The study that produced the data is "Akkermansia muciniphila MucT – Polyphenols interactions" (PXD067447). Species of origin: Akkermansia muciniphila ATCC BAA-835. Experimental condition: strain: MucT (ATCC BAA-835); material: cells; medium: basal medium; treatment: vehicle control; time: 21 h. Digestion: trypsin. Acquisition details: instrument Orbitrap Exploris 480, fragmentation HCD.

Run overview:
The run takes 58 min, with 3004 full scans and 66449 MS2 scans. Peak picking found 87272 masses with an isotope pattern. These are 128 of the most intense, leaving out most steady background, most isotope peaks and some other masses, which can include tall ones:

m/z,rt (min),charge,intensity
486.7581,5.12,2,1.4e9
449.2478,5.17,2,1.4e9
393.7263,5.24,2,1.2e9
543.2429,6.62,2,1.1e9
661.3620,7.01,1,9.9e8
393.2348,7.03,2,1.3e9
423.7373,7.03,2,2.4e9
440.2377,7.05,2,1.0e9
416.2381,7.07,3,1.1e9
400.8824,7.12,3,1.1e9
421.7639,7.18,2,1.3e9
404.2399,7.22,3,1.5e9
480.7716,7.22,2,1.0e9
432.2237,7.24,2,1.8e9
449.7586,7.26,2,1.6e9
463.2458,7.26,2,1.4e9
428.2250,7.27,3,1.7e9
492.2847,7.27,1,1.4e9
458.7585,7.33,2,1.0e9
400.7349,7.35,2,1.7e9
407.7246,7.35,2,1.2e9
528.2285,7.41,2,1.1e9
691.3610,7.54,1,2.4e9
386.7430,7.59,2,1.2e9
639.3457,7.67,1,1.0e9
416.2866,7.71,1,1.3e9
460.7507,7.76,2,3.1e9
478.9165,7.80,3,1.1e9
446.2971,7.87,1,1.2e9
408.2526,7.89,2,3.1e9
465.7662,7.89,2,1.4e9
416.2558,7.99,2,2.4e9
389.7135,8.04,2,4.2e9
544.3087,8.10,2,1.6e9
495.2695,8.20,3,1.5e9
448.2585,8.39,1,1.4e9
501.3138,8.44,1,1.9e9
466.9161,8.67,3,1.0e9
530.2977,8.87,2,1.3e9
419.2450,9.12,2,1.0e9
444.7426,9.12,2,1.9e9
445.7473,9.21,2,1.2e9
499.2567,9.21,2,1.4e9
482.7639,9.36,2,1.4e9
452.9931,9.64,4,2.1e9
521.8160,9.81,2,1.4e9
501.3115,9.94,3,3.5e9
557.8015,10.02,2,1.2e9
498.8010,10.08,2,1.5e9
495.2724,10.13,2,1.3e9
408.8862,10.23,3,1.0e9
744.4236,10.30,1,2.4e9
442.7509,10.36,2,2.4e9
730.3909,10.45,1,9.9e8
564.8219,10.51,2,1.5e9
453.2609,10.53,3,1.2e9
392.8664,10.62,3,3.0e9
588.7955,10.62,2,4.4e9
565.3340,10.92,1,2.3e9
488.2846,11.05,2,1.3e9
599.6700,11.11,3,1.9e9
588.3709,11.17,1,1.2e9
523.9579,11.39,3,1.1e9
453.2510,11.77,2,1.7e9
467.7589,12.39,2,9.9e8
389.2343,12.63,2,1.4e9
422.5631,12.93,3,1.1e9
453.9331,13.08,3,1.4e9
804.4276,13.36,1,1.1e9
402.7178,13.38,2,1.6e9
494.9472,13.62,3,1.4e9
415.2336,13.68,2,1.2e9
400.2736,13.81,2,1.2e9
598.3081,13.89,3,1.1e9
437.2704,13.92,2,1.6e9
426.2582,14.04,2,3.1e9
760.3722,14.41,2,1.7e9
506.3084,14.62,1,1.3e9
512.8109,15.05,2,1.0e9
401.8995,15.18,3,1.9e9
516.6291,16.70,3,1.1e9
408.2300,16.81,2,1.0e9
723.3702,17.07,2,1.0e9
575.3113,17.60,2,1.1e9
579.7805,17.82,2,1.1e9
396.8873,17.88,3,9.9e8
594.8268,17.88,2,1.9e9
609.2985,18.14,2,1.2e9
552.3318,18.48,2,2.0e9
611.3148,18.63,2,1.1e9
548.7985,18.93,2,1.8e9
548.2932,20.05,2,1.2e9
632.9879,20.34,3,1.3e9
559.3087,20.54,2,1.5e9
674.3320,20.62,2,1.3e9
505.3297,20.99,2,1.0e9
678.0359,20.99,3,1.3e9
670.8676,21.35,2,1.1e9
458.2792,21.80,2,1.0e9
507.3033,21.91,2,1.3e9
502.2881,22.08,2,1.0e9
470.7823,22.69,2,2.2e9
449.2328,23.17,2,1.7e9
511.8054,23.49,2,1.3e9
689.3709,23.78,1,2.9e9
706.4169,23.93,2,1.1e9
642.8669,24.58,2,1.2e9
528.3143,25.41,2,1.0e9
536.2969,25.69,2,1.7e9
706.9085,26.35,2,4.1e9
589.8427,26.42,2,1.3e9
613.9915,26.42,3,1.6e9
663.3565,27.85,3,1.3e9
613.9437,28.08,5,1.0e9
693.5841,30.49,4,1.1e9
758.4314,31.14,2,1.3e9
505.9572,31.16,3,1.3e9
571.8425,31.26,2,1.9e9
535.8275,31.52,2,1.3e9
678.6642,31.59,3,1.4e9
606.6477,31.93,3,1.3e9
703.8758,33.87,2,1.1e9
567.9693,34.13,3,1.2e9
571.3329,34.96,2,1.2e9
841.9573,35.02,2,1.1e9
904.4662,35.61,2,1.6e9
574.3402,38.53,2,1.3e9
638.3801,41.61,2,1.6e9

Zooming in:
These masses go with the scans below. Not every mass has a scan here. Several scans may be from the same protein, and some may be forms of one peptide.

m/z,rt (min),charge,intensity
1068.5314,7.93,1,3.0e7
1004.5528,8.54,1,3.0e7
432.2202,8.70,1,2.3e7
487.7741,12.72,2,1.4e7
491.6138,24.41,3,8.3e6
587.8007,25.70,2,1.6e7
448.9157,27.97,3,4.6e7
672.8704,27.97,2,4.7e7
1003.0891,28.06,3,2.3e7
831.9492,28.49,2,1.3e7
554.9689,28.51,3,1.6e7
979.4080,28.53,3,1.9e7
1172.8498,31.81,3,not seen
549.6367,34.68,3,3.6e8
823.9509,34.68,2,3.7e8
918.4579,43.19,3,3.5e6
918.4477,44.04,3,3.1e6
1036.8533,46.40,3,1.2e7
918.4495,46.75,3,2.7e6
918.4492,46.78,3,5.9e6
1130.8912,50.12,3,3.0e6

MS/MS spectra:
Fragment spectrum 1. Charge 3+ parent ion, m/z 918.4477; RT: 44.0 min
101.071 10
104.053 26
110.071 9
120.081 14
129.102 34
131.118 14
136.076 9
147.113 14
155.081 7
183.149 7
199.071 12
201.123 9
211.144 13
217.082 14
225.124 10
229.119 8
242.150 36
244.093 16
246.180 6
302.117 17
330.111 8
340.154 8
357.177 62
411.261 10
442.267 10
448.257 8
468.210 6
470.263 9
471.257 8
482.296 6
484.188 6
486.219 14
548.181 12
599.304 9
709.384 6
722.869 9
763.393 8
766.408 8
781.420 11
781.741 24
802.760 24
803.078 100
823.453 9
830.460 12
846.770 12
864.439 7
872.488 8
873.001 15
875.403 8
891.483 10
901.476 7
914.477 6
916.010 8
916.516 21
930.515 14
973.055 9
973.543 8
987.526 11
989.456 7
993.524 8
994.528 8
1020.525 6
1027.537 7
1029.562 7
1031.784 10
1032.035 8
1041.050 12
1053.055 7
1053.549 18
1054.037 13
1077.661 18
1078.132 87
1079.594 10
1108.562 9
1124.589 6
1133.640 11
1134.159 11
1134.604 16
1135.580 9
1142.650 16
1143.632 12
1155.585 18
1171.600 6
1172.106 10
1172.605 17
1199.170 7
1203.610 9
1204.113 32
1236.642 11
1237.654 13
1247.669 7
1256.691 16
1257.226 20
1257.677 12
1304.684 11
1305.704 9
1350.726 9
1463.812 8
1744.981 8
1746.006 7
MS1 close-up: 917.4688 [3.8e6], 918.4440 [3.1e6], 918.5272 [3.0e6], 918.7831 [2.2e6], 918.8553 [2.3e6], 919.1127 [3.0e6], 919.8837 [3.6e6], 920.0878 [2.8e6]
Suggested sequence: ESMPGM[+15.9949]MDTILNLGLNEKSVEAMVK
ID confidence: 70%
Not ruled out: ESMPGMM[+15.9949]DTILNLGLNEKSVEAMVK (confidence 20%)
These differ only in where the modification sits.
Source protein: Pyruvate, phosphate dikinase (Amuc_1974, B2UNS1)
Assigned peaks (first sequence): {"y(1)": 147.113, "y(2)": 246.180, "y(4)": 448.257, "y(7)": 763.393, "y(8)": 891.483, "y(9)": 1020.525, "y(10)": 1134.604, "y(11)": 1247.669, "y(12)": 1304.684, "y(13)^2": 709.384, "y(14)^2": 766.408, "y(18)^2": 987.526, "y(19)^2": 1053.055, "y(22)^2": 1203.610, "b(2)": 217.082, "y(1)-H2O": 129.102, "y(22)-CH4SO^2": 1171.600, "b(2)-H2O": 199.071, "b(3)-H2O": 330.111, "b(5)-H2O": 484.188, "imm. M": 104.053, "y(22)-CH4SO^2 13C": 1172.106, "y(22)-CH4SO^2 13C2": 1172.605}
Looks chimeric with: IQDIEPLISPAILIKDYPATTEIAK, charge 3, m/z 918.18; its peaks: b(2) 242.150, b(3) 357.177, b(5) 599.304, y(8) 830.460, y(9) 993.524, y(11) 1236.642

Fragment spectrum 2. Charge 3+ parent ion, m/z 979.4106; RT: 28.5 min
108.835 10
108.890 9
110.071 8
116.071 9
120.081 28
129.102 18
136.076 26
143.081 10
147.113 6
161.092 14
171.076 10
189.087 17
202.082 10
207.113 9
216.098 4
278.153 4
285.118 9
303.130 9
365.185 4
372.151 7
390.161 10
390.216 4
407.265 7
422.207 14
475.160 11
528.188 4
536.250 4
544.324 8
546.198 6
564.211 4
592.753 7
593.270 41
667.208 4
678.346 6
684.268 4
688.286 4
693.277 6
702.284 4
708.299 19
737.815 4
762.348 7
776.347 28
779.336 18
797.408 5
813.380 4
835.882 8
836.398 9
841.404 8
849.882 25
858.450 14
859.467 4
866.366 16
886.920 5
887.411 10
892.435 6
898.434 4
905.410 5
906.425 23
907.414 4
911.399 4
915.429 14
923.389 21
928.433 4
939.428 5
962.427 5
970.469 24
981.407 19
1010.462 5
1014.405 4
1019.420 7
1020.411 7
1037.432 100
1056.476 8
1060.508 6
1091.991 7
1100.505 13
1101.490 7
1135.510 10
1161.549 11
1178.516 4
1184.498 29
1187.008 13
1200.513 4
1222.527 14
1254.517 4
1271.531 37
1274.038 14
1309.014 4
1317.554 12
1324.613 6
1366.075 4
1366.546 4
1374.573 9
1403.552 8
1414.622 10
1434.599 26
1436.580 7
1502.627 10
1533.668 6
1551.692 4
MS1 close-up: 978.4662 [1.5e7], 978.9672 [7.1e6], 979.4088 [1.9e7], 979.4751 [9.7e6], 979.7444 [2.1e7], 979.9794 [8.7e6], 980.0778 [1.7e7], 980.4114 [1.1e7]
Suggested sequence: STNSCACSASTDKFVYSFGGGSADGNGSMK
ID confidence: 99%
Source protein: Pyruvate, phosphate dikinase (Amuc_1974, B2UNS1)
Assigned peaks: {"y(1)": 147.113, "y(2)": 278.153, "y(3)": 365.185, "y(4)": 422.207, "y(5)": 536.250, "y(6)": 593.270, "y(7)": 708.299, "y(8)": 779.336, "y(9)": 866.366, "y(10)": 923.389, "y(12)": 1037.432, "y(13)": 1184.498, "y(13)^2": 592.753, "y(14)": 1271.531, "y(15)": 1434.599, "y(16)": 1533.668, "y(19)^2": 962.427, "y(21)^2": 1056.476, "y(22)^2": 1091.991, "y(23)^2": 1135.510, "y(24)^2": 1187.008, "y(25)^2": 1222.527, "y(26)^2": 1274.038, "y(27)^2": 1317.554, "y(28)^2": 1374.573, "b(2)": 189.087, "b(3)": 303.130, "b(4)": 390.161, "b(6)": 564.211, "b(14)": 1403.552, "b(14)^2": 702.284, "b(15)": 1502.627, "y(1)-H2O": 129.102, "y(12)-H2O": 1019.420, "y(12)-NH3": 1020.411, "y(14)-NH3": 1254.517, "b(2)-H2O": 171.076, "b(3)-H2O": 285.118, "b(4)-H2O": 372.151, "b(5)-H2O": 475.160, "b(6)-H2O": 546.198, "b(14)-H2O^2": 693.277, "a(2)": 161.092, "NS internal": 202.082, "TN internal": 216.098, "imm. F": 120.081, "imm. Y": 136.076}
Looks chimeric with: KGFGPFYTSDGAGEHFLK, charge 2, m/z 979.48; its peaks: b(4) 390.216, y(3) 407.265, y(4) 544.324, y(8) 858.450, y(10) 1060.508, b(10) 1100.505, y(11) 1161.549, y(12) 1324.613, b(14) 1414.622, b(15) 1551.692

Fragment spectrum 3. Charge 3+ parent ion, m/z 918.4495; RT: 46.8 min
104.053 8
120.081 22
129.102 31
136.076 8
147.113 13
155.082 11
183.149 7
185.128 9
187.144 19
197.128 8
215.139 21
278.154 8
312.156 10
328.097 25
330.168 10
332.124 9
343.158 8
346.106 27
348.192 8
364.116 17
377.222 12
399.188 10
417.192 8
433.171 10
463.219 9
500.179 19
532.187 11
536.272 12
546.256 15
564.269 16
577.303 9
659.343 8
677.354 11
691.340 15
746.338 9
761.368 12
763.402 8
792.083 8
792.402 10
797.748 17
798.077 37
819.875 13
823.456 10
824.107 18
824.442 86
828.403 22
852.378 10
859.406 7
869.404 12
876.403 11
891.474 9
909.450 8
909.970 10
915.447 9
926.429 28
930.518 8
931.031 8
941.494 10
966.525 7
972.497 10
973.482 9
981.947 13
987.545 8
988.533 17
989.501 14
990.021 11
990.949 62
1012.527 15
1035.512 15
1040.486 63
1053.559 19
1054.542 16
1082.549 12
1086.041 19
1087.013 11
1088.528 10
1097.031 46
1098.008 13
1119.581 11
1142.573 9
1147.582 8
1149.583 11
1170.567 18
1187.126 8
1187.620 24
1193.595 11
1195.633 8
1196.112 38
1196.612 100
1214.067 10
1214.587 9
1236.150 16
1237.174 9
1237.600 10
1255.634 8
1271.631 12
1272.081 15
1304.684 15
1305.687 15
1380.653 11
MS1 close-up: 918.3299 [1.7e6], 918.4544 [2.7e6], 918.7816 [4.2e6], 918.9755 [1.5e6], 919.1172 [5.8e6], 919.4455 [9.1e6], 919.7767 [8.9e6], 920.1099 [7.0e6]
Suggested sequence: ESM[+15.9949]PGMMDTILNLGLNEKSVEAMVK
ID confidence: 90%
Source protein: Pyruvate, phosphate dikinase (Amuc_1974, B2UNS1)
Assigned peaks: {"y(1)": 147.113, "y(3)": 377.222, "y(5)": 577.303, "y(7)": 763.402, "y(12)": 1304.684, "y(18)^2": 987.545, "b(3)": 364.116, "y(1)-H2O": 129.102, "y(6)-NH3": 659.343, "b(3)-H2O": 346.106, "b(5)-H2O": 500.179, "imm. M": 104.053, "y(12) 13C": 1305.687}
Looks chimeric with: LTDSFLVENVEEGCAHAIHNAEVMK, charge 3, m/z 919.44; its peaks: b(2) 215.139, y(2) 278.154, b(3) 330.168, b(5) 564.269, b(6) 677.354, y(6) 691.340, y(7) 828.403, y(8) 941.494, y(9) 1012.527, y(10) 1149.583, y(13) 1380.653

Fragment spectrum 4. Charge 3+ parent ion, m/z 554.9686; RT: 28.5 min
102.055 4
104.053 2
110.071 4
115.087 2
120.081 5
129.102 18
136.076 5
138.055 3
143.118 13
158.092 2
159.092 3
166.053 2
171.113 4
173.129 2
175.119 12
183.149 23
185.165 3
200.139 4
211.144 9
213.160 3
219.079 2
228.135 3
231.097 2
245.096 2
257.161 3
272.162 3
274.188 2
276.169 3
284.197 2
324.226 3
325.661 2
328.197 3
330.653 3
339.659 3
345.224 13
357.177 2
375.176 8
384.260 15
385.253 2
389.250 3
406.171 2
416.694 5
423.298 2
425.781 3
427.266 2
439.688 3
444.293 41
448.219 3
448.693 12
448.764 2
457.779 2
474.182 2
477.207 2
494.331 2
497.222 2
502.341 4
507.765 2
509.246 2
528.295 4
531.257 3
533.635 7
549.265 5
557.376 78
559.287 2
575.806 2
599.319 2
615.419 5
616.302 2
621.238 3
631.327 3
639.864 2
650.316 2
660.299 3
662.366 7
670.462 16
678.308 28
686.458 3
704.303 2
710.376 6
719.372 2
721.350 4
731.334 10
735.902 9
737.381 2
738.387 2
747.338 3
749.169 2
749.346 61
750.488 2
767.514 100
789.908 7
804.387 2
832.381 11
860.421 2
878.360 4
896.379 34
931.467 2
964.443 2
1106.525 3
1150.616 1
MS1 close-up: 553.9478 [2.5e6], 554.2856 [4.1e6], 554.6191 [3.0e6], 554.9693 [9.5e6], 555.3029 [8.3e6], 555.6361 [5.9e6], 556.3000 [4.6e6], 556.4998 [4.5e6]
Suggested sequence: KFGDTEAM[+15.9949]PLLVAVR
ID confidence: 99%
Source protein: Pyruvate, phosphate dikinase (Amuc_1974, B2UNS1)
Assigned peaks: {"y(1)": 175.119, "y(2)": 274.188, "y(3)": 345.224, "y(4)": 444.293, "y(5)": 557.376, "y(6)": 670.462, "y(7)": 767.514, "y(7)^2": 384.260, "y(8)^2": 457.779, "b(2)": 276.169, "b(4)": 448.219, "b(5)": 549.265, "b(6)": 678.308, "b(6)^2": 339.659, "b(7)": 749.346, "b(7)^2": 375.176, "b(8)": 896.379, "b(8)^2": 448.693, "b(9)^2": 497.222, "b(10)": 1106.525, "y(1)-NH3": 158.092, "y(2)-NH3": 257.161, "y(3)-NH3": 328.197, "y(4)-NH3": 427.266, "y(7)-NH3": 750.488, "y(8)-CH4SO^2": 425.781, "b(5)-H2O": 531.257, "b(6)-H2O": 660.299, "b(6)-H2O^2": 330.653, "b(7)-H2O": 731.334, "b(8)-CH4SO": 832.381, "b(8)-H2O^2": 439.688, "a(6)": 650.316, "a(7)": 721.350, "precursor-CH4SO^3": 533.635, "VA-CO internal": 143.118, "VA internal": 171.113, "PL-CO internal": 183.149, "LV-CO internal": 185.165, "PL internal": 211.144, "LV internal": 213.160, "AM[+15.9949] internal": 219.079, "TE internal": 231.097, "M[+15.9949]P internal": 245.096, "LVA internal": 284.197, "PLL internal": 324.226, "PLLV internal": 423.298, "PLLVA internal": 494.331, "imm. E": 102.055, "imm. M": 104.053, "imm. F": 120.081}

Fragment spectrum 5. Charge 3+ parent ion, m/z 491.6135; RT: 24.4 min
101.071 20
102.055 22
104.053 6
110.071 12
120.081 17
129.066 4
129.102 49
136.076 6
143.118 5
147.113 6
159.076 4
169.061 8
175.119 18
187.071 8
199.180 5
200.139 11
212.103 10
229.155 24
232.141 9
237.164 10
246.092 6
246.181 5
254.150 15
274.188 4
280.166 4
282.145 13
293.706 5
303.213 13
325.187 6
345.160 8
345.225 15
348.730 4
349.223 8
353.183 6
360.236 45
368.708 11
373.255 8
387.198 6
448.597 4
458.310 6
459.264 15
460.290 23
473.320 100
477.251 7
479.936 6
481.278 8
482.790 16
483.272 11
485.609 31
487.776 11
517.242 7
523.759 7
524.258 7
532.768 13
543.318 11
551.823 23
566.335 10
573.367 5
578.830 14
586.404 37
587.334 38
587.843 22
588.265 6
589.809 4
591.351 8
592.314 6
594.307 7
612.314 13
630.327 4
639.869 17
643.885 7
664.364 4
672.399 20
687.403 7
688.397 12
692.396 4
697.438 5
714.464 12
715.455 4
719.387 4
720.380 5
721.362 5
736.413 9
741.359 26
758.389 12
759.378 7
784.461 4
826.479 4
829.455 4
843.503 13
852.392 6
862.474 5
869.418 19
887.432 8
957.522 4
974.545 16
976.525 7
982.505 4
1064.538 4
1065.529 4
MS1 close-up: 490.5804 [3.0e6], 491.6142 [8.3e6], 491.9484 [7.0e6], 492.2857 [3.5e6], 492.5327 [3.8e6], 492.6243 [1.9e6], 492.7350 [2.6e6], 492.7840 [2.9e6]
Suggested sequence: EGIAKMEQILGRK
ID confidence: 99%
Source protein: Pyruvate, phosphate dikinase (Amuc_1974, B2UNS1)
Assigned peaks: {"y(1)": 147.113, "y(2)": 303.213, "y(3)": 360.236, "y(4)": 473.320, "y(4)^2": 237.164, "y(5)": 586.404, "y(5)^2": 293.706, "y(6)": 714.464, "y(7)": 843.503, "y(8)": 974.545, "y(8)^2": 487.776, "y(9)^2": 551.823, "y(11)^2": 643.885, "y(12)^2": 672.399, "y(12)^3": 448.597, "b(2)": 187.071, "b(6)": 630.327, "b(7)": 759.378, "b(8)": 887.432, "y(1)-H2O": 129.102, "y(6)-NH3": 697.438, "y(6)-NH3^2": 349.223, "y(7)-NH3": 826.479, "y(8)-NH3": 957.522, "y(9)-NH3^2": 543.318, "y(10)-NH3^2": 578.830, "b(2)-H2O": 169.061, "b(3)-H2O": 282.145, "b(4)-H2O": 353.183, "b(5)-H2O": 481.278, "b(6)-H2O": 612.314, "b(7)-H2O": 741.359, "b(8)-H2O": 869.418, "b(9)-H2O": 982.505, "a(1)": 102.055, "a(2)": 159.076, "precursor-H2O^3": 485.609, "AK internal": 200.139, "KMEQ internal": 517.242, "imm. Q": 101.071, "imm. M": 104.053}

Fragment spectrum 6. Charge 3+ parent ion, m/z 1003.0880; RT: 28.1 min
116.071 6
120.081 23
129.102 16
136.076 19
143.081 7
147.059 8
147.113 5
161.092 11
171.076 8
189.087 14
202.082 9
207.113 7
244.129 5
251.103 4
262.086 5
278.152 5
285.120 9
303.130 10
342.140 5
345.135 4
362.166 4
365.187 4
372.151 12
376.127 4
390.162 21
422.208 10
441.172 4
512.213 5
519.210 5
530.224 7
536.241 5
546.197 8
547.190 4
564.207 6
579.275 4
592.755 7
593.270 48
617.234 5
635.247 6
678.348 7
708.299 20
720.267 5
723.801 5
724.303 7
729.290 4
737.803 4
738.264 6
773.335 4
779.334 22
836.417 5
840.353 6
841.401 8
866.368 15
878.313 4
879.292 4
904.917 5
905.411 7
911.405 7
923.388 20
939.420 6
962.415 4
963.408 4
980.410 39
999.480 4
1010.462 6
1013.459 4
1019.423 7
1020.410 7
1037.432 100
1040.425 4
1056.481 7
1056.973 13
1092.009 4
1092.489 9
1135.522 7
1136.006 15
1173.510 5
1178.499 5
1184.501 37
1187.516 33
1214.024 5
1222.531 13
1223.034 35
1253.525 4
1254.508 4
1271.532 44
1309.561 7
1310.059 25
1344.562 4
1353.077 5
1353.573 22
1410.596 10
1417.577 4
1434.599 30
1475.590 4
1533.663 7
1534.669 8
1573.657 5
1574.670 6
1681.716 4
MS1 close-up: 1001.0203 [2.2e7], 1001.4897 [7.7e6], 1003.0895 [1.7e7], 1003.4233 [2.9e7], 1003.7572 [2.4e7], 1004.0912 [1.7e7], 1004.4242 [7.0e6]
Against scan 2, this peptide measures about 71.03 Da heavier. Shared peaks include scan 2's y(13), y(13)^2, y(14), y(15), y(16), y(21)^2, y(23)^2 and y(25)^2. Moved by the same mass, divided by the ion's charge: that scan's b(6) to 635.247, b(14)^2 to 737.803, b(15) to 1573.657, y(26)^2 to 1309.561, y(27)^2 to 1353.077.
Suggested sequence: STNSC[+71.0371]ACSASTDKFVYSFGGGSADGNGSMK
ID confidence: 90%
Source protein: Pyruvate, phosphate dikinase (Amuc_1974, B2UNS1)
Assigned peaks: {"y(1)": 147.113, "y(2)": 278.152, "y(3)": 365.187, "y(4)": 422.208, "y(5)": 536.241, "y(6)": 593.270, "y(7)": 708.299, "y(8)": 779.334, "y(9)": 866.368, "y(10)": 923.388, "y(11)": 980.410, "y(12)": 1037.432, "y(13)": 1184.501, "y(13)^2": 592.755, "y(14)": 1271.532, "y(15)": 1434.599, "y(16)": 1533.663, "y(18)^2": 904.917, "y(21)^2": 1056.481, "y(23)^2": 1135.522, "y(25)^2": 1222.531, "y(26)^2": 1309.561, "y(27)^2": 1353.077, "b(2)": 189.087, "b(3)": 303.130, "b(4)": 390.162, "b(5)": 564.207, "b(6)": 635.247, "b(7)": 738.264, "b(14)^2": 737.803, "b(15)": 1573.657, "y(1)-H2O": 129.102, "y(12)-H2O": 1019.423, "y(12)-NH3": 1020.410, "y(14)-H2O": 1253.525, "y(14)-NH3": 1254.508, "y(15)-NH3": 1417.577, "y(24)-NH3^2": 1178.499, "y(25)-NH3^2": 1214.024, "y(27)-NH3^2": 1344.562, "b(2)-H2O": 171.076, "b(3)-H2O": 285.120, "b(4)-H2O": 372.151, "b(5)-H2O": 546.197, "b(5)-NH3": 547.190, "b(6)-H2O": 617.234, "b(9)-H2O": 878.313, "b(9)-NH3": 879.292, "b(14)-NH3^2": 729.290, "a(2)": 161.092, "a(4)": 362.166, "NS internal": 202.082, "DK internal": 244.129, "YS internal": 251.103, "SC[+71.0371] internal": 262.086, "NSC[+71.0371] internal": 376.127, "imm. F": 120.081, "imm. Y": 136.076, "y(18)^2 13C": 905.411, "y(21)^2 13C": 1056.973, "y(25)^2 13C": 1223.034, "y(16) 13C": 1534.669, "b(15) 13C": 1574.670}

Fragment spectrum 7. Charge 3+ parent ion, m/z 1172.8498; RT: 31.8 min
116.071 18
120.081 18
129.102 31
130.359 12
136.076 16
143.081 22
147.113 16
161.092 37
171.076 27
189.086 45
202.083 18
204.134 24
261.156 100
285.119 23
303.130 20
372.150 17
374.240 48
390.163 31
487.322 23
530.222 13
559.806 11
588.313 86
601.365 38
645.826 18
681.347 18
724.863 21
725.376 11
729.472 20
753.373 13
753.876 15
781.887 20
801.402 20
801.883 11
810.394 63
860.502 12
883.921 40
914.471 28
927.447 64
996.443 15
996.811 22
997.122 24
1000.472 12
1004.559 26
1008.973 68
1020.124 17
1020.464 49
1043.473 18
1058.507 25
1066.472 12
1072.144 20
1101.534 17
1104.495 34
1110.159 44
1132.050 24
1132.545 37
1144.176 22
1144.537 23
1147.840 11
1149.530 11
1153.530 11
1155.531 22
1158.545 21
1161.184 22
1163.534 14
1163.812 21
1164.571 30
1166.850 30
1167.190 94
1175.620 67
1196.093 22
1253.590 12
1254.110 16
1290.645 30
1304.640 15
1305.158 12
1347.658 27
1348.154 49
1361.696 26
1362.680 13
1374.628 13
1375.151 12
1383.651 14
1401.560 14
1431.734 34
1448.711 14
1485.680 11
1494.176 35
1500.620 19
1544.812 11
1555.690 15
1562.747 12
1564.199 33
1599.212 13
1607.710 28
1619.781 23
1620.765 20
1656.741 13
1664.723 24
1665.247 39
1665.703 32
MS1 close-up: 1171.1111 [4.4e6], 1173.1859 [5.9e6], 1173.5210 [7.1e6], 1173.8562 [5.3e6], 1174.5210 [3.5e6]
Suggested sequence: no reliable match

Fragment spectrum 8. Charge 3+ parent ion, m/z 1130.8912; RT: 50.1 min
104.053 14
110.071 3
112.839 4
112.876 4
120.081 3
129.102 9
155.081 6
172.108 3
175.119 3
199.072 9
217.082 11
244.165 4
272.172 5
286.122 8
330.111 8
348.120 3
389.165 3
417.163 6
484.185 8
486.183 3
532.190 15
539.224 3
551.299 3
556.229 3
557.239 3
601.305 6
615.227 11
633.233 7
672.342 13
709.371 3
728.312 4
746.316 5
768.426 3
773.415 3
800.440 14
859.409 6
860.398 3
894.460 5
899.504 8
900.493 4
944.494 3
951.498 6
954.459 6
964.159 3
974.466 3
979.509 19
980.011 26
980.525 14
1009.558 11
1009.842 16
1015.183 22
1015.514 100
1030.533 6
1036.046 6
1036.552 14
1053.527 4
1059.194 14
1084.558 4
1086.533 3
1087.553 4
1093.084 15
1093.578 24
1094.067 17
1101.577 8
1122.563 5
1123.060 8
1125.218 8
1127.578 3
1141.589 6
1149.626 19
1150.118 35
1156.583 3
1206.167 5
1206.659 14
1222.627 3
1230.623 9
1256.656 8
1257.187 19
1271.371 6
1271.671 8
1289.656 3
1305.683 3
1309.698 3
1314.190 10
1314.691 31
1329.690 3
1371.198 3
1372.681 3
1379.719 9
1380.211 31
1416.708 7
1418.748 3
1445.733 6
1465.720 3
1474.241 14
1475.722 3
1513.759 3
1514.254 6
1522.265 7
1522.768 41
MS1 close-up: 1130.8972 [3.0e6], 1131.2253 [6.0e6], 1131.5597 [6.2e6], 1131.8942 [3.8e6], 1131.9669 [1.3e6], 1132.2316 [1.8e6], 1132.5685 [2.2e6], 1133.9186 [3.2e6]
Suggested sequence: ESMPGMMDTILNLGLNEKSVEAMVKATNNPR
ID confidence: 99%
Source protein: Pyruvate, phosphate dikinase (Amuc_1974, B2UNS1)
Assigned peaks: {"y(1)": 175.119, "y(2)": 272.172, "y(5)": 601.305, "y(6)": 672.342, "y(7)": 800.440, "y(8)": 899.504, "y(9)": 1030.533, "y(10)": 1101.577, "y(10)^2": 551.299, "y(11)": 1230.623, "y(12)": 1329.690, "y(13)": 1416.708, "y(16)^2": 894.460, "y(18)^2": 979.509, "y(19)^2": 1036.046, "y(20)^2": 1093.084, "y(21)^2": 1149.626, "y(22)^2": 1206.167, "y(23)^2": 1256.656, "y(24)^2": 1314.190, "y(25)^2": 1379.719, "y(28)^2": 1522.265, "y(28)^3": 1015.183, "b(2)": 217.082, "b(3)": 348.120, "b(6)": 633.233, "y(10)-NH3": 1084.558, "y(24)-NH3^2": 1305.683, "y(25)-NH3^2": 1371.198, "y(28)-NH3^2": 1513.759, "b(2)-H2O": 199.072, "b(3)-H2O": 330.111, "b(5)-H2O": 484.185, "b(6)-H2O": 615.227, "precursor-NH3^3": 1125.218, "MPG internal": 286.122, "MPGM internal": 417.163, "PGMMD internal": 532.190, "imm. M": 104.053, "y(18)^2 13C": 980.011, "y(19)^2 13C": 1036.552, "y(20)^2 13C": 1093.578, "y(21)^2 13C": 1150.118, "y(28)-NH3^2 13C": 1514.254}

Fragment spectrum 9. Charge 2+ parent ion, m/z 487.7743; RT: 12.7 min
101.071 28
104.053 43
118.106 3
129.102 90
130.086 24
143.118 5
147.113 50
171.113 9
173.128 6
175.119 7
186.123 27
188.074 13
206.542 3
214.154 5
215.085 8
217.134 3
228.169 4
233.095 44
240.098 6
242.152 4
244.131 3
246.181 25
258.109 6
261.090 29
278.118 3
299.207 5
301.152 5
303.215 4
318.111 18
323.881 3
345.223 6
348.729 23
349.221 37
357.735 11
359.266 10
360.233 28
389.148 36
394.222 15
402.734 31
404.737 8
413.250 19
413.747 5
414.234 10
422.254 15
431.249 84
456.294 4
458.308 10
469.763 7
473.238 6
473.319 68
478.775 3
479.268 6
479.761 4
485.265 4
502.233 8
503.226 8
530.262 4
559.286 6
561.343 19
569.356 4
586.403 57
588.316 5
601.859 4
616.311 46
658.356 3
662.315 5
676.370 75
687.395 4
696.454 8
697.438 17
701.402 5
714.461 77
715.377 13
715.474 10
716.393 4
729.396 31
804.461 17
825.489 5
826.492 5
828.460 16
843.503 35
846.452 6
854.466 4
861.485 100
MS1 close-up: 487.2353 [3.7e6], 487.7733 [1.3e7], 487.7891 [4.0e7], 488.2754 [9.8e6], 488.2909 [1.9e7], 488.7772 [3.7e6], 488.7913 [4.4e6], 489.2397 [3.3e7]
Against scan 5, the neutral mass is about 498.28 Da lighter. The peaks in common include scan 5's y(1), y(2), y(3), y(4), y(5), y(6) and y(7). Moved by the same mass: scan 5's b(7) to 261.090 (b(2) here), b(8) to 389.148 (b(3) here).
Suggested sequence: MEQILGRK
ID confidence: 90%
Source protein: Pyruvate, phosphate dikinase (Amuc_1974, B2UNS1)
Assigned peaks: {"y(1)": 147.113, "y(2)": 303.215, "y(3)": 360.233, "y(4)": 473.319, "y(5)": 586.403, "y(6)": 714.461, "y(6)^2": 357.735, "y(7)": 843.503, "y(7)^2": 422.254, "b(2)": 261.090, "b(3)": 389.148, "b(4)": 502.233, "y(1)-H2O": 129.102, "y(1)-NH3": 130.086, "y(4)-NH3": 456.294, "y(6)-NH3": 697.438, "y(6)-NH3^2": 349.221, "y(7)-H2O": 825.489, "y(7)-H2O^2": 413.250, "y(7)-NH3^2": 413.747, "a(2)": 233.095, "precursor-H2O^2": 478.775, "EQ-H2O internal": 240.098, "EQ internal": 258.109, "imm. Q": 101.071, "imm. M": 104.053}
Looks chimeric with: IGKDAMIVK, charge 2, m/z 487.79; its peaks: b(2) 171.113, y(2) 246.181, b(3) 299.207, y(3) 359.266, b(4) 414.234, y(5) 561.343, b(6) 616.311, y(6) 676.370, b(7) 729.396, y(7) 804.461, b(8) 828.460, y(8) 861.485

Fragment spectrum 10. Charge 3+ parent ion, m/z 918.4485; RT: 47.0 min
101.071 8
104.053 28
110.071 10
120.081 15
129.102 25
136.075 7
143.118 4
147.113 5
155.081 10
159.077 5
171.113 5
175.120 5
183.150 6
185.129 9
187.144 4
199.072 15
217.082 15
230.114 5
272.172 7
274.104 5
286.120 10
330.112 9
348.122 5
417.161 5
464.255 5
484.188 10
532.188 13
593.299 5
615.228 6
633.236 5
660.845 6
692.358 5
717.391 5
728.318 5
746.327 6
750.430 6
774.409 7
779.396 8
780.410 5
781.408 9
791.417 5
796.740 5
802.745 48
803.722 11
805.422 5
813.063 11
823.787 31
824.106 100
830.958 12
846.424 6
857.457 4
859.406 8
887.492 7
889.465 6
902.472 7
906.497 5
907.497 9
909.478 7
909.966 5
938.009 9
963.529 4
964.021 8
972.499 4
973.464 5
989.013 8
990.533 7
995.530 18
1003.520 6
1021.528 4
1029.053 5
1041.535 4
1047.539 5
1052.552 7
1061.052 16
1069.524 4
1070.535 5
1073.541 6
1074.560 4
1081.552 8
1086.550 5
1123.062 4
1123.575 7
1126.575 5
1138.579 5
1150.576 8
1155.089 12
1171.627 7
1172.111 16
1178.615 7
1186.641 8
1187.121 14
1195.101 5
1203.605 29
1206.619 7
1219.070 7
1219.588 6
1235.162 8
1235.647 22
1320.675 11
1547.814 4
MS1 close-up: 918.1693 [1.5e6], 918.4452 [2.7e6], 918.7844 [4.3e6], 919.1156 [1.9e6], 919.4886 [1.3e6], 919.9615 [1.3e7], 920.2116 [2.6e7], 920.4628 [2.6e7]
Against scan 8, the neutral mass is about 637.33 Da lighter. Shared peaks include scan 8's b(2), b(3) and b(6). Shifted by that mass, divided by the ion's charge: that scan's y(10) to 464.255 (y(4) here), y(11) to 593.299 (y(5) here), y(12) to 692.358 (y(6) here), y(13) to 779.396 (y(7) here), y(18)^2 to 660.845 (y(12)^2 here).
Suggested sequence: ESMPGMMDTILNLGLNEKSVEAM[+15.9949]VK
ID confidence: 99%
Source protein: Pyruvate, phosphate dikinase (Amuc_1974, B2UNS1)
Assigned peaks: {"y(1)": 147.113, "y(4)": 464.255, "y(5)": 593.299, "y(6)": 692.358, "y(7)": 779.396, "y(8)": 907.497, "y(10)": 1150.576, "y(12)": 1320.675, "y(12)^2": 660.845, "y(13)^2": 717.391, "y(14)": 1547.814, "y(14)^2": 774.409, "y(15)^2": 830.958, "y(16)^2": 887.492, "y(17)^2": 938.009, "y(18)^2": 995.530, "y(19)^2": 1061.052, "y(20)^2": 1126.575, "y(21)^2": 1155.089, "y(22)^2": 1203.605, "y(22)^3": 802.745, "y(23)^3": 846.424, "b(2)": 217.082, "b(3)": 348.122, "b(6)": 633.236, "y(1)-H2O": 129.102, "y(18)-CH4SO^2": 963.529, "y(19)-CH4SO^2": 1029.053, "y(19)-NH3^2": 1052.552, "y(22)-NH3^2": 1195.101, "b(2)-H2O": 199.072, "b(3)-H2O": 330.112, "b(5)-H2O": 484.188, "b(6)-H2O": 615.228, "MPG internal": 286.120, "MPGM internal": 417.161, "PGMMD internal": 532.188, "imm. M": 104.053}

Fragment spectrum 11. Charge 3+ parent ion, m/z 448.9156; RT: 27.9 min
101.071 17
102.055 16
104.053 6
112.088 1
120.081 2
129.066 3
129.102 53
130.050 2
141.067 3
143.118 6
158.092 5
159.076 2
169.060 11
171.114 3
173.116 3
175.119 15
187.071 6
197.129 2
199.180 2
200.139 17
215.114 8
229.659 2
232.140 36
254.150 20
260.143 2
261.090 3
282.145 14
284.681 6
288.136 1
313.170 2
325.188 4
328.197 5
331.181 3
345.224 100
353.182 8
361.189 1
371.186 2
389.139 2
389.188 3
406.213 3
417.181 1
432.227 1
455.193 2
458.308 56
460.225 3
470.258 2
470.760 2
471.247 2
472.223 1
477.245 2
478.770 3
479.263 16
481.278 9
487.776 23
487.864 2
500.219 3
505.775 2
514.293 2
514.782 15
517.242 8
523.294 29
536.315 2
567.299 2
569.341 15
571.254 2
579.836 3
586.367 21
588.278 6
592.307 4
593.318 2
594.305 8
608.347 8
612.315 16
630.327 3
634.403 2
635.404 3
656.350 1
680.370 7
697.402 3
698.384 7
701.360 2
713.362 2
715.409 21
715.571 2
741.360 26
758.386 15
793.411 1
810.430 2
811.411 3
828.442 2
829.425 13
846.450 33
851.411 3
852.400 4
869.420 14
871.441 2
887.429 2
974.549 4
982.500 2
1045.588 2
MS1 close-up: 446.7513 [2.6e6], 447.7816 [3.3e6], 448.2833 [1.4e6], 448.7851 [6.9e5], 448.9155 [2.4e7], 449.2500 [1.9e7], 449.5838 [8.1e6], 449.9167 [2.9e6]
Relative to scan 5, the neutral mass is about 128.09 Da lighter. Shared peaks include scan 5's b(2), b(6) and b(8). Moved by the same mass, divided by the ion's charge: that scan's y(2) to 175.119 (y(1) here), y(3) to 232.140 (y(2) here), y(4) to 345.224 (y(3) here), y(4)^2 to 173.116 (y(3)^2 here), y(5) to 458.308 (y(4) here).
Suggested sequence: EGIAKMEQILGR
ID confidence: 99%
Source protein: Pyruvate, phosphate dikinase (Amuc_1974, B2UNS1)
Assigned peaks: {"y(1)": 175.119, "y(2)": 232.140, "y(3)": 345.224, "y(3)^2": 173.116, "y(4)": 458.308, "y(4)^2": 229.659, "y(5)": 586.367, "y(6)": 715.409, "y(7)": 846.450, "y(8)": 974.549, "y(8)^2": 487.776, "y(9)": 1045.588, "y(9)^2": 523.294, "y(10)^2": 579.836, "y(11)^2": 608.347, "b(2)": 187.071, "b(6)": 630.327, "b(8)": 887.429, "y(1)-NH3": 158.092, "y(2)-NH3": 215.114, "y(3)-NH3": 328.197, "y(5)-NH3": 569.341, "y(6)-H2O": 697.402, "y(6)-NH3": 698.384, "y(7)-H2O": 828.442, "y(7)-NH3": 829.425, "y(8)-H2O^2": 478.770, "y(8)-NH3^2": 479.263, "y(9)-H2O^2": 514.293, "y(9)-NH3^2": 514.782, "b(2)-H2O": 169.060, "b(3)-H2O": 282.145, "b(4)-H2O": 353.182, "b(5)-H2O": 481.278, "b(6)-H2O": 612.315, "b(7)-H2O": 741.360, "b(8)-H2O": 869.420, "b(9)-H2O": 982.500, "a(1)": 102.055, "a(2)": 159.076, "GI-CO internal": 143.118, "GI internal": 171.114, "AK internal": 200.139, "KM internal": 260.143, "ME internal": 261.090, "AKM internal": 331.181, "AKME internal": 460.225, "KMEQ internal": 517.242, "imm. Q": 101.071, "imm. M": 104.053, "imm. R-NH3": 112.088}

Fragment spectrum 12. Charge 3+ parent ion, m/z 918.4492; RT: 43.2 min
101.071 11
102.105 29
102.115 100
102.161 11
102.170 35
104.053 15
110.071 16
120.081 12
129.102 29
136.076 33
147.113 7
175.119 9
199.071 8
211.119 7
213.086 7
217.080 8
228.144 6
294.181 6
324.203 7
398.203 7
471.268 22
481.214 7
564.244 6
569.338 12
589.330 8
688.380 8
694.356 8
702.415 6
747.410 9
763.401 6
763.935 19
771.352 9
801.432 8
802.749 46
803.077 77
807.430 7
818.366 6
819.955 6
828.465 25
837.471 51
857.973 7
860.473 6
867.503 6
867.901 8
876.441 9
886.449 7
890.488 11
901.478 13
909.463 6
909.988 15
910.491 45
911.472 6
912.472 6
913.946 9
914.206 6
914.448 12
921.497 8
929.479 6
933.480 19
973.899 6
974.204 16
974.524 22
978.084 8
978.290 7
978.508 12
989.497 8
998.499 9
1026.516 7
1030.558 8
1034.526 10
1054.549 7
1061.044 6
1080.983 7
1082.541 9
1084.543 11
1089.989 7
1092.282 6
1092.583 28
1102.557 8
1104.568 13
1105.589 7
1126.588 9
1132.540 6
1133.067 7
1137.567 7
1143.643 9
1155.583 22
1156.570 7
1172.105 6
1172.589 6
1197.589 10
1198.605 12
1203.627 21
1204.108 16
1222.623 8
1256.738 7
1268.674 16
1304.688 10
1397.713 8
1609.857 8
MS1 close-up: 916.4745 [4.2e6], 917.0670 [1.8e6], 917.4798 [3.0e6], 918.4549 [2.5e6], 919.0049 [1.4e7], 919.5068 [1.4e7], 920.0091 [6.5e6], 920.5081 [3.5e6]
The same precursor as scan 3, but 4 min earlier. A modification may sit on another residue here, which would move the fragments between the two sites. Recurring here: that scan's y(1), y(7) and y(12).
Suggested sequence: ESMPGMM[+15.9949]DTILNLGLNEKSVEAMVK
ID confidence: 80%
Not ruled out: ESMPGM[+15.9949]MDTILNLGLNEKSVEAMVK (confidence 10%)
These differ only in where the modification sits.
Source protein: Pyruvate, phosphate dikinase (Amuc_1974, B2UNS1)
Assigned peaks (first sequence): {"y(1)": 147.113, "y(7)": 763.401, "y(12)": 1304.688, "y(19)^2": 1061.044, "y(20)^2": 1126.588, "y(22)^2": 1203.627, "b(2)": 217.080, "y(1)-H2O": 129.102, "y(17)-NH3^2": 921.497, "b(2)-H2O": 199.071, "imm. M": 104.053}
Looks chimeric with: ARLVELANYLLNREY, charge 2, m/z 919.00; its peaks: b(2) 228.144, b(5) 569.338, y(5) 694.356, b(8) 867.503, y(8) 1084.543, y(9) 1155.583, b(11) 1256.738, y(11) 1397.713, y(13) 1609.857

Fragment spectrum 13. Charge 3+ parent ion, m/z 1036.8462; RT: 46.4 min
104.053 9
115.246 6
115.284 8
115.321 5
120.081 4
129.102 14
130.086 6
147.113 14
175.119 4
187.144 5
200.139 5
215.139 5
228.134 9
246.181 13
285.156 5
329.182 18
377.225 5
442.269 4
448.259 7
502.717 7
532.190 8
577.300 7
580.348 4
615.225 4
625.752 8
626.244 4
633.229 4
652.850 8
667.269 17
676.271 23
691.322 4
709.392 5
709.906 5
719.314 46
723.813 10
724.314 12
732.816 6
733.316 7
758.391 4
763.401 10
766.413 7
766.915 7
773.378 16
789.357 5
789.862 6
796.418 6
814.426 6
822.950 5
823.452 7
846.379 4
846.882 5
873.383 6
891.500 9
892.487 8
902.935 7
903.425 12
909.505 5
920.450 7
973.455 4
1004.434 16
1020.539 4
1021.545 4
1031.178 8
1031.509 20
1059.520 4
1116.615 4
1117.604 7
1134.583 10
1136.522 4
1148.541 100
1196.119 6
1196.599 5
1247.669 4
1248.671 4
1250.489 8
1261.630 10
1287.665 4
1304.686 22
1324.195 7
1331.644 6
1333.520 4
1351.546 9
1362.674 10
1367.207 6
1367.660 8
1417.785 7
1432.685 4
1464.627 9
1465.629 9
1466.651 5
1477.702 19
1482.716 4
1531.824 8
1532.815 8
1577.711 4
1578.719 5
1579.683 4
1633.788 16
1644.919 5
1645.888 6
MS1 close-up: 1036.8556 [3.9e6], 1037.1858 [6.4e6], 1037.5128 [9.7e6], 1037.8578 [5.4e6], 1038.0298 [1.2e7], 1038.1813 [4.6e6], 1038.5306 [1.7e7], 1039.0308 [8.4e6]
Relative to scan 3, this peptide measures about 355.19 Da heavier. Recurring here: scan 3's y(1), y(3), y(5), y(7) and y(12). Shifted by that mass: scan 3's b(3) to 719.314 (b(7) here).
Suggested sequence: SGARESMPGMMDTILNLGLNEKSVEAMVK
ID confidence: 99%
Source protein: Pyruvate, phosphate dikinase (Amuc_1974, B2UNS1)
Assigned peaks: {"y(1)": 147.113, "y(2)": 246.181, "y(3)": 377.225, "y(4)": 448.259, "y(5)": 577.300, "y(7)": 763.401, "y(8)": 891.500, "y(9)": 1020.539, "y(10)": 1134.583, "y(11)": 1247.669, "y(12)": 1304.686, "y(12)^2": 652.850, "y(13)": 1417.785, "y(13)^2": 709.392, "y(14)": 1531.824, "y(14)^2": 766.413, "y(15)": 1644.919, "y(15)^2": 822.950, "y(27)^2": 1482.716, "b(7)": 719.314, "b(9)": 873.383, "b(10)": 1004.434, "b(10)^2": 502.717, "b(12)": 1250.489, "b(12)^2": 625.752, "b(13)": 1351.546, "b(13)^2": 676.271, "b(14)": 1464.627, "b(14)^2": 732.816, "b(15)": 1577.711, "b(15)^2": 789.357, "b(16)^2": 846.379, "b(17)^2": 902.935, "y(1)-H2O": 129.102, "y(1)-NH3": 130.086, "y(12)-NH3": 1287.665, "y(15)-NH3^2": 814.426, "b(13)-H2O": 1333.520, "b(13)-H2O^2": 667.269, "b(14)-H2O^2": 723.813, "b(14)-NH3^2": 724.314, "a(7)": 691.322, "precursor-NH3^3": 1031.178, "TI-CO internal": 187.144, "LN-CO internal": 200.139, "TI internal": 215.139, "LN internal": 228.134, "NLG internal": 285.156, "TILN internal": 442.269, "PGMMD internal": 532.190, "imm. M": 104.053, "b(14)^2 13C": 733.316, "y(14)^2 13C": 766.915, "b(15)^2 13C": 789.862, "y(15)^2 13C": 823.452, "b(16)^2 13C": 846.882, "y(9) 13C": 1021.545, "precursor-NH3^3 13C": 1031.509, "y(11) 13C": 1248.671, "b(14) 13C": 1465.629, "y(14) 13C": 1532.815, "b(15) 13C": 1578.719}

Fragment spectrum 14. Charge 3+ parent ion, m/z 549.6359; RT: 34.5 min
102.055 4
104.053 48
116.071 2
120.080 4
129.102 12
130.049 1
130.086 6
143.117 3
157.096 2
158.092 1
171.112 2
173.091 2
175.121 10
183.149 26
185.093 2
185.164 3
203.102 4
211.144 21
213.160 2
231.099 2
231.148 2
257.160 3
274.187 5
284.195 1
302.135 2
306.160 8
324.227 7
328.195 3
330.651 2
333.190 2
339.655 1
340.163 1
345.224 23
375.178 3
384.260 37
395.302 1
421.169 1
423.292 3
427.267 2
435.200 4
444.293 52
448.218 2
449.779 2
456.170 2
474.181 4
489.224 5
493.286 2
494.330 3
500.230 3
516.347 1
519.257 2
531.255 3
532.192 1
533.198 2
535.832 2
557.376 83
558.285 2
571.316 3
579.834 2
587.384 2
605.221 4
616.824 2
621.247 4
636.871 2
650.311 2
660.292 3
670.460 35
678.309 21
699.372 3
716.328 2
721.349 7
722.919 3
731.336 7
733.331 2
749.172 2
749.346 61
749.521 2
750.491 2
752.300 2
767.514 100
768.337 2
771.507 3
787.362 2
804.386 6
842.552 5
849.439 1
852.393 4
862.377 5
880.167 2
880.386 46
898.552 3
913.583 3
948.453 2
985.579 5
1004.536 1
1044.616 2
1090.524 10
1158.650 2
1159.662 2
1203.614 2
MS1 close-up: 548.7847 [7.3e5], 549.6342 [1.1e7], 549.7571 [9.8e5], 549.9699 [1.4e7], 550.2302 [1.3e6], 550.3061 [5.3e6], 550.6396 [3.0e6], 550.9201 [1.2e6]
Relative to scan 4, this peptide measures about 16.00 Da lighter. Recurring here: scan 4's y(1), y(2), y(3), y(4), y(5), y(6), y(7) and y(7)^2. Shifted by that mass, divided by the ion's charge: that scan's b(8) to 880.386, b(9)^2 to 489.224, b(10) to 1090.524, y(8)^2 to 449.779.
Suggested sequence: KFGDTEAMPLLVAVR
ID confidence: 99%
Source protein: Pyruvate, phosphate dikinase (Amuc_1974, B2UNS1)
Assigned peaks: {"y(1)": 175.121, "y(2)": 274.187, "y(3)": 345.224, "y(4)": 444.293, "y(5)": 557.376, "y(6)": 670.460, "y(7)": 767.514, "y(7)^2": 384.260, "y(8)": 898.552, "y(8)^2": 449.779, "b(3)": 333.190, "b(4)": 448.218, "b(6)": 678.309, "b(6)^2": 339.655, "b(7)": 749.346, "b(7)^2": 375.178, "b(8)": 880.386, "b(9)^2": 489.224, "b(10)": 1090.524, "b(11)": 1203.614, "y(1)-NH3": 158.092, "y(2)-NH3": 257.160, "y(3)-NH3": 328.195, "y(4)-NH3": 427.267, "y(7)-NH3": 750.491, "b(5)-H2O": 531.255, "b(6)-H2O": 660.292, "b(6)-H2O^2": 330.651, "b(7)-H2O": 731.336, "b(8)-H2O": 862.377, "a(6)": 650.311, "a(7)": 721.349, "a(8)": 852.393, "VA-CO internal": 143.117, "VA internal": 171.112, "PL-CO internal": 183.149, "LV-CO internal": 185.164, "TE-CO internal": 203.102, "PL internal": 211.144, "LV internal": 213.160, "TE internal": 231.099, "LVA internal": 284.195, "TEA internal": 302.135, "PLL internal": 324.227, "FGDT internal": 421.169, "PLLVA internal": 494.330, "imm. E": 102.055, "imm. M": 104.053, "imm. F": 120.080}

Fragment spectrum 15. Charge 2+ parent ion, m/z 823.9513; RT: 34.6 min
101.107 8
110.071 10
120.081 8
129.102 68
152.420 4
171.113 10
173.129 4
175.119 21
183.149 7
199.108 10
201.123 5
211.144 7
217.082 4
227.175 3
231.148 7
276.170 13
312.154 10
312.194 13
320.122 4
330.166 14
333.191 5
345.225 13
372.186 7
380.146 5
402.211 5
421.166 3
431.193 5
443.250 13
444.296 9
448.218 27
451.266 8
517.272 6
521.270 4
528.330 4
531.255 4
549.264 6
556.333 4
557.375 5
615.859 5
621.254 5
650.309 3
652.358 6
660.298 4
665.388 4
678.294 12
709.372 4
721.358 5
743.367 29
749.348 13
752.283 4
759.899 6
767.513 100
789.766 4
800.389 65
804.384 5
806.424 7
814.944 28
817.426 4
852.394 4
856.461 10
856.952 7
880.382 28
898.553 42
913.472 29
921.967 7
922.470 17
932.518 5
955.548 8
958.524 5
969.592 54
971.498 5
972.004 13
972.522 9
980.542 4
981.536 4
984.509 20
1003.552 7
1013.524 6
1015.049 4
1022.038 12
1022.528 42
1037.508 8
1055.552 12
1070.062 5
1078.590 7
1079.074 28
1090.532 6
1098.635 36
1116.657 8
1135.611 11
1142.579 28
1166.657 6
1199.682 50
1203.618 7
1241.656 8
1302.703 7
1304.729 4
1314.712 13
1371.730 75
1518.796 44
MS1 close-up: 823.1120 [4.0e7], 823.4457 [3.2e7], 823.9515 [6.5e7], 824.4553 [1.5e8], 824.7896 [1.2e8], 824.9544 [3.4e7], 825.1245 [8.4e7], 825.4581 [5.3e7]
The same neutral mass as scan 14, in a different charge state and at about the same time. Shared peaks include that scan's b(10), b(11), y(1), y(3), y(4), y(5), y(7) and y(8).
Suggested sequence: KFGDTEAMPLLVAVR
ID confidence: 99%
Source protein: Pyruvate, phosphate dikinase (Amuc_1974, B2UNS1)
Assigned peaks: {"y(1)": 175.119, "y(3)": 345.225, "y(4)": 444.296, "y(5)": 557.375, "y(7)": 767.513, "y(8)": 898.553, "y(9)": 969.592, "y(10)": 1098.635, "y(11)": 1199.682, "y(12)": 1314.712, "y(13)": 1371.730, "y(14)": 1518.796, "y(14)^2": 759.899, "b(2)": 276.170, "b(3)": 333.191, "b(4)": 448.218, "b(5)": 549.264, "b(7)": 749.348, "b(8)": 880.382, "b(10)": 1090.532, "b(11)": 1203.618, "b(4)-NH3": 431.193, "b(5)-H2O": 531.255, "b(6)-H2O": 660.298, "a(1)": 101.107, "a(5)": 521.270, "a(8)": 852.394, "precursor-H2O^2": 814.944, "VA internal": 171.113, "PL-CO internal": 183.149, "PL internal": 211.144, "DT internal": 217.082, "LL internal": 227.175, "FGD internal": 320.122, "imm. F": 120.081}
Looks chimeric with: LSELLGKDVKFVSAAIGPEAEAAR, charge 3, m/z 824.46; its peaks: b(2) 201.123, b(3) 330.166, b(4) 443.250, y(5) 517.272, b(5) 556.333, y(7) 743.367, y(8) 800.389, y(9) 913.472, b(9) 955.548, y(10) 984.509, y(11) 1055.552, y(12) 1142.579

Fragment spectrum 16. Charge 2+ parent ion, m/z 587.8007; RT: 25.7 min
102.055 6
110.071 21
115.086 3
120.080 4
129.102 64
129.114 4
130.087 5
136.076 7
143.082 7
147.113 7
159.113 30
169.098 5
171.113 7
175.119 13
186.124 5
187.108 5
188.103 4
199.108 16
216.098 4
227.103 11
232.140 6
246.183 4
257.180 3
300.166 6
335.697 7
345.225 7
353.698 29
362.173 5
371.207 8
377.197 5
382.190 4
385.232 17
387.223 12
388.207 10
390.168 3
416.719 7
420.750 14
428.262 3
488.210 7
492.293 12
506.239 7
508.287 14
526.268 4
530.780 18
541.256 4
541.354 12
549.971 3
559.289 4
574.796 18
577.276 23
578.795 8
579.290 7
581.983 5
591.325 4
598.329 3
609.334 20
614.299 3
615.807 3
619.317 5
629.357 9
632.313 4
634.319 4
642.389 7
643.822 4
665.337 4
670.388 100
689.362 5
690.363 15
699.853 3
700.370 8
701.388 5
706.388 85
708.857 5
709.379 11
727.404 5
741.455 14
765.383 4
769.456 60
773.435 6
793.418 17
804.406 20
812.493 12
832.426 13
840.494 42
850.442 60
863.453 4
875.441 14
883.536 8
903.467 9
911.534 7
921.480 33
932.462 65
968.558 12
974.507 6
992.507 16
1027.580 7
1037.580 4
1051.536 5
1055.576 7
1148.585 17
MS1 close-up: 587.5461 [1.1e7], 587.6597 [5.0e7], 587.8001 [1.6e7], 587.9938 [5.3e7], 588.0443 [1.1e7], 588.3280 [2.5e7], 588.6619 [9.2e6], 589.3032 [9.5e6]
Suggested sequence: GGKGANLAEMAR
ID confidence: 99%
Source protein: Pyruvate, phosphate dikinase (Amuc_1974, B2UNS1)
Assigned peaks: {"y(1)": 175.119, "y(3)": 377.197, "y(4)": 506.239, "y(5)": 577.276, "y(6)": 690.363, "y(7)": 804.406, "y(8)": 875.441, "y(9)": 932.462, "y(10)^2": 530.780, "y(11)^2": 559.289, "b(4)": 300.166, "b(5)": 371.207, "b(7)": 598.329, "precursor-H2O^2": 578.795, "precursor-NH3^2": 579.290, "imm. E": 102.055, "imm. R": 129.114}

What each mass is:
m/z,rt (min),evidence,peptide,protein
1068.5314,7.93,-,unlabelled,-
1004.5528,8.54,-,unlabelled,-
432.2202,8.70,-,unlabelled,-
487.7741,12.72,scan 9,MEQILGRK,"Pyruvate, phosphate dikinase (B2UNS1)"
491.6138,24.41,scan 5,EGIAKMEQILGRK,"Pyruvate, phosphate dikinase (B2UNS1)"
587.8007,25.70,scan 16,GGKGANLAEMAR,"Pyruvate, phosphate dikinase (B2UNS1)"
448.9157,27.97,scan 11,EGIAKMEQILGR,"Pyruvate, phosphate dikinase (B2UNS1)"
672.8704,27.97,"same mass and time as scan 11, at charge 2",EGIAKMEQILGR,"Pyruvate, phosphate dikinase (B2UNS1)"
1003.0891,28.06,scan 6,STNSC[+71.0371]ACSASTDKFVYSFGGGSADGNGSMK,"Pyruvate, phosphate dikinase (B2UNS1)"
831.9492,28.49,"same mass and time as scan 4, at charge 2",KFGDTEAM[+15.9949]PLLVAVR,"Pyruvate, phosphate dikinase (B2UNS1)"
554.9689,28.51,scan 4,KFGDTEAM[+15.9949]PLLVAVR,"Pyruvate, phosphate dikinase (B2UNS1)"
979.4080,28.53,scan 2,STNSCACSASTDKFVYSFGGGSADGNGSMK,"Pyruvate, phosphate dikinase (B2UNS1)"
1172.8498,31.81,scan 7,unlabelled,-
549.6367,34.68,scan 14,KFGDTEAMPLLVAVR,"Pyruvate, phosphate dikinase (B2UNS1)"
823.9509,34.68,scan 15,KFGDTEAMPLLVAVR,"Pyruvate, phosphate dikinase (B2UNS1)"
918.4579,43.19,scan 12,ESMPGMM[+15.9949]DTILNLGLNEKSVEAMVK (site uncertain),"Pyruvate, phosphate dikinase (B2UNS1)"
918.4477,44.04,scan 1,ESMPGM[+15.9949]MDTILNLGLNEKSVEAMVK (site uncertain),"Pyruvate, phosphate dikinase (B2UNS1)"
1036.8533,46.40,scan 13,SGARESMPGMMDTILNLGLNEKSVEAMVK,"Pyruvate, phosphate dikinase (B2UNS1)"
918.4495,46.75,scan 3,ESM[+15.9949]PGMMDTILNLGLNEKSVEAMVK,"Pyruvate, phosphate dikinase (B2UNS1)"
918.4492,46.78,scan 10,ESMPGMMDTILNLGLNEKSVEAM[+15.9949]VK,"Pyruvate, phosphate dikinase (B2UNS1)"
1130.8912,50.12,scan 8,ESMPGMMDTILNLGLNEKSVEAMVKATNNPR,"Pyruvate, phosphate dikinase (B2UNS1)"

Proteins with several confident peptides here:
- Scans 1, 2, 3, 4, 5, 6, 8, 9, 10, 11, 12, 13, 14, 15 and 16: 9 peptides of Pyruvate, phosphate dikinase (Amuc_1974, B2UNS1). These scans cover residues 2-31, 35-46 and 82-143 of its 914 residues.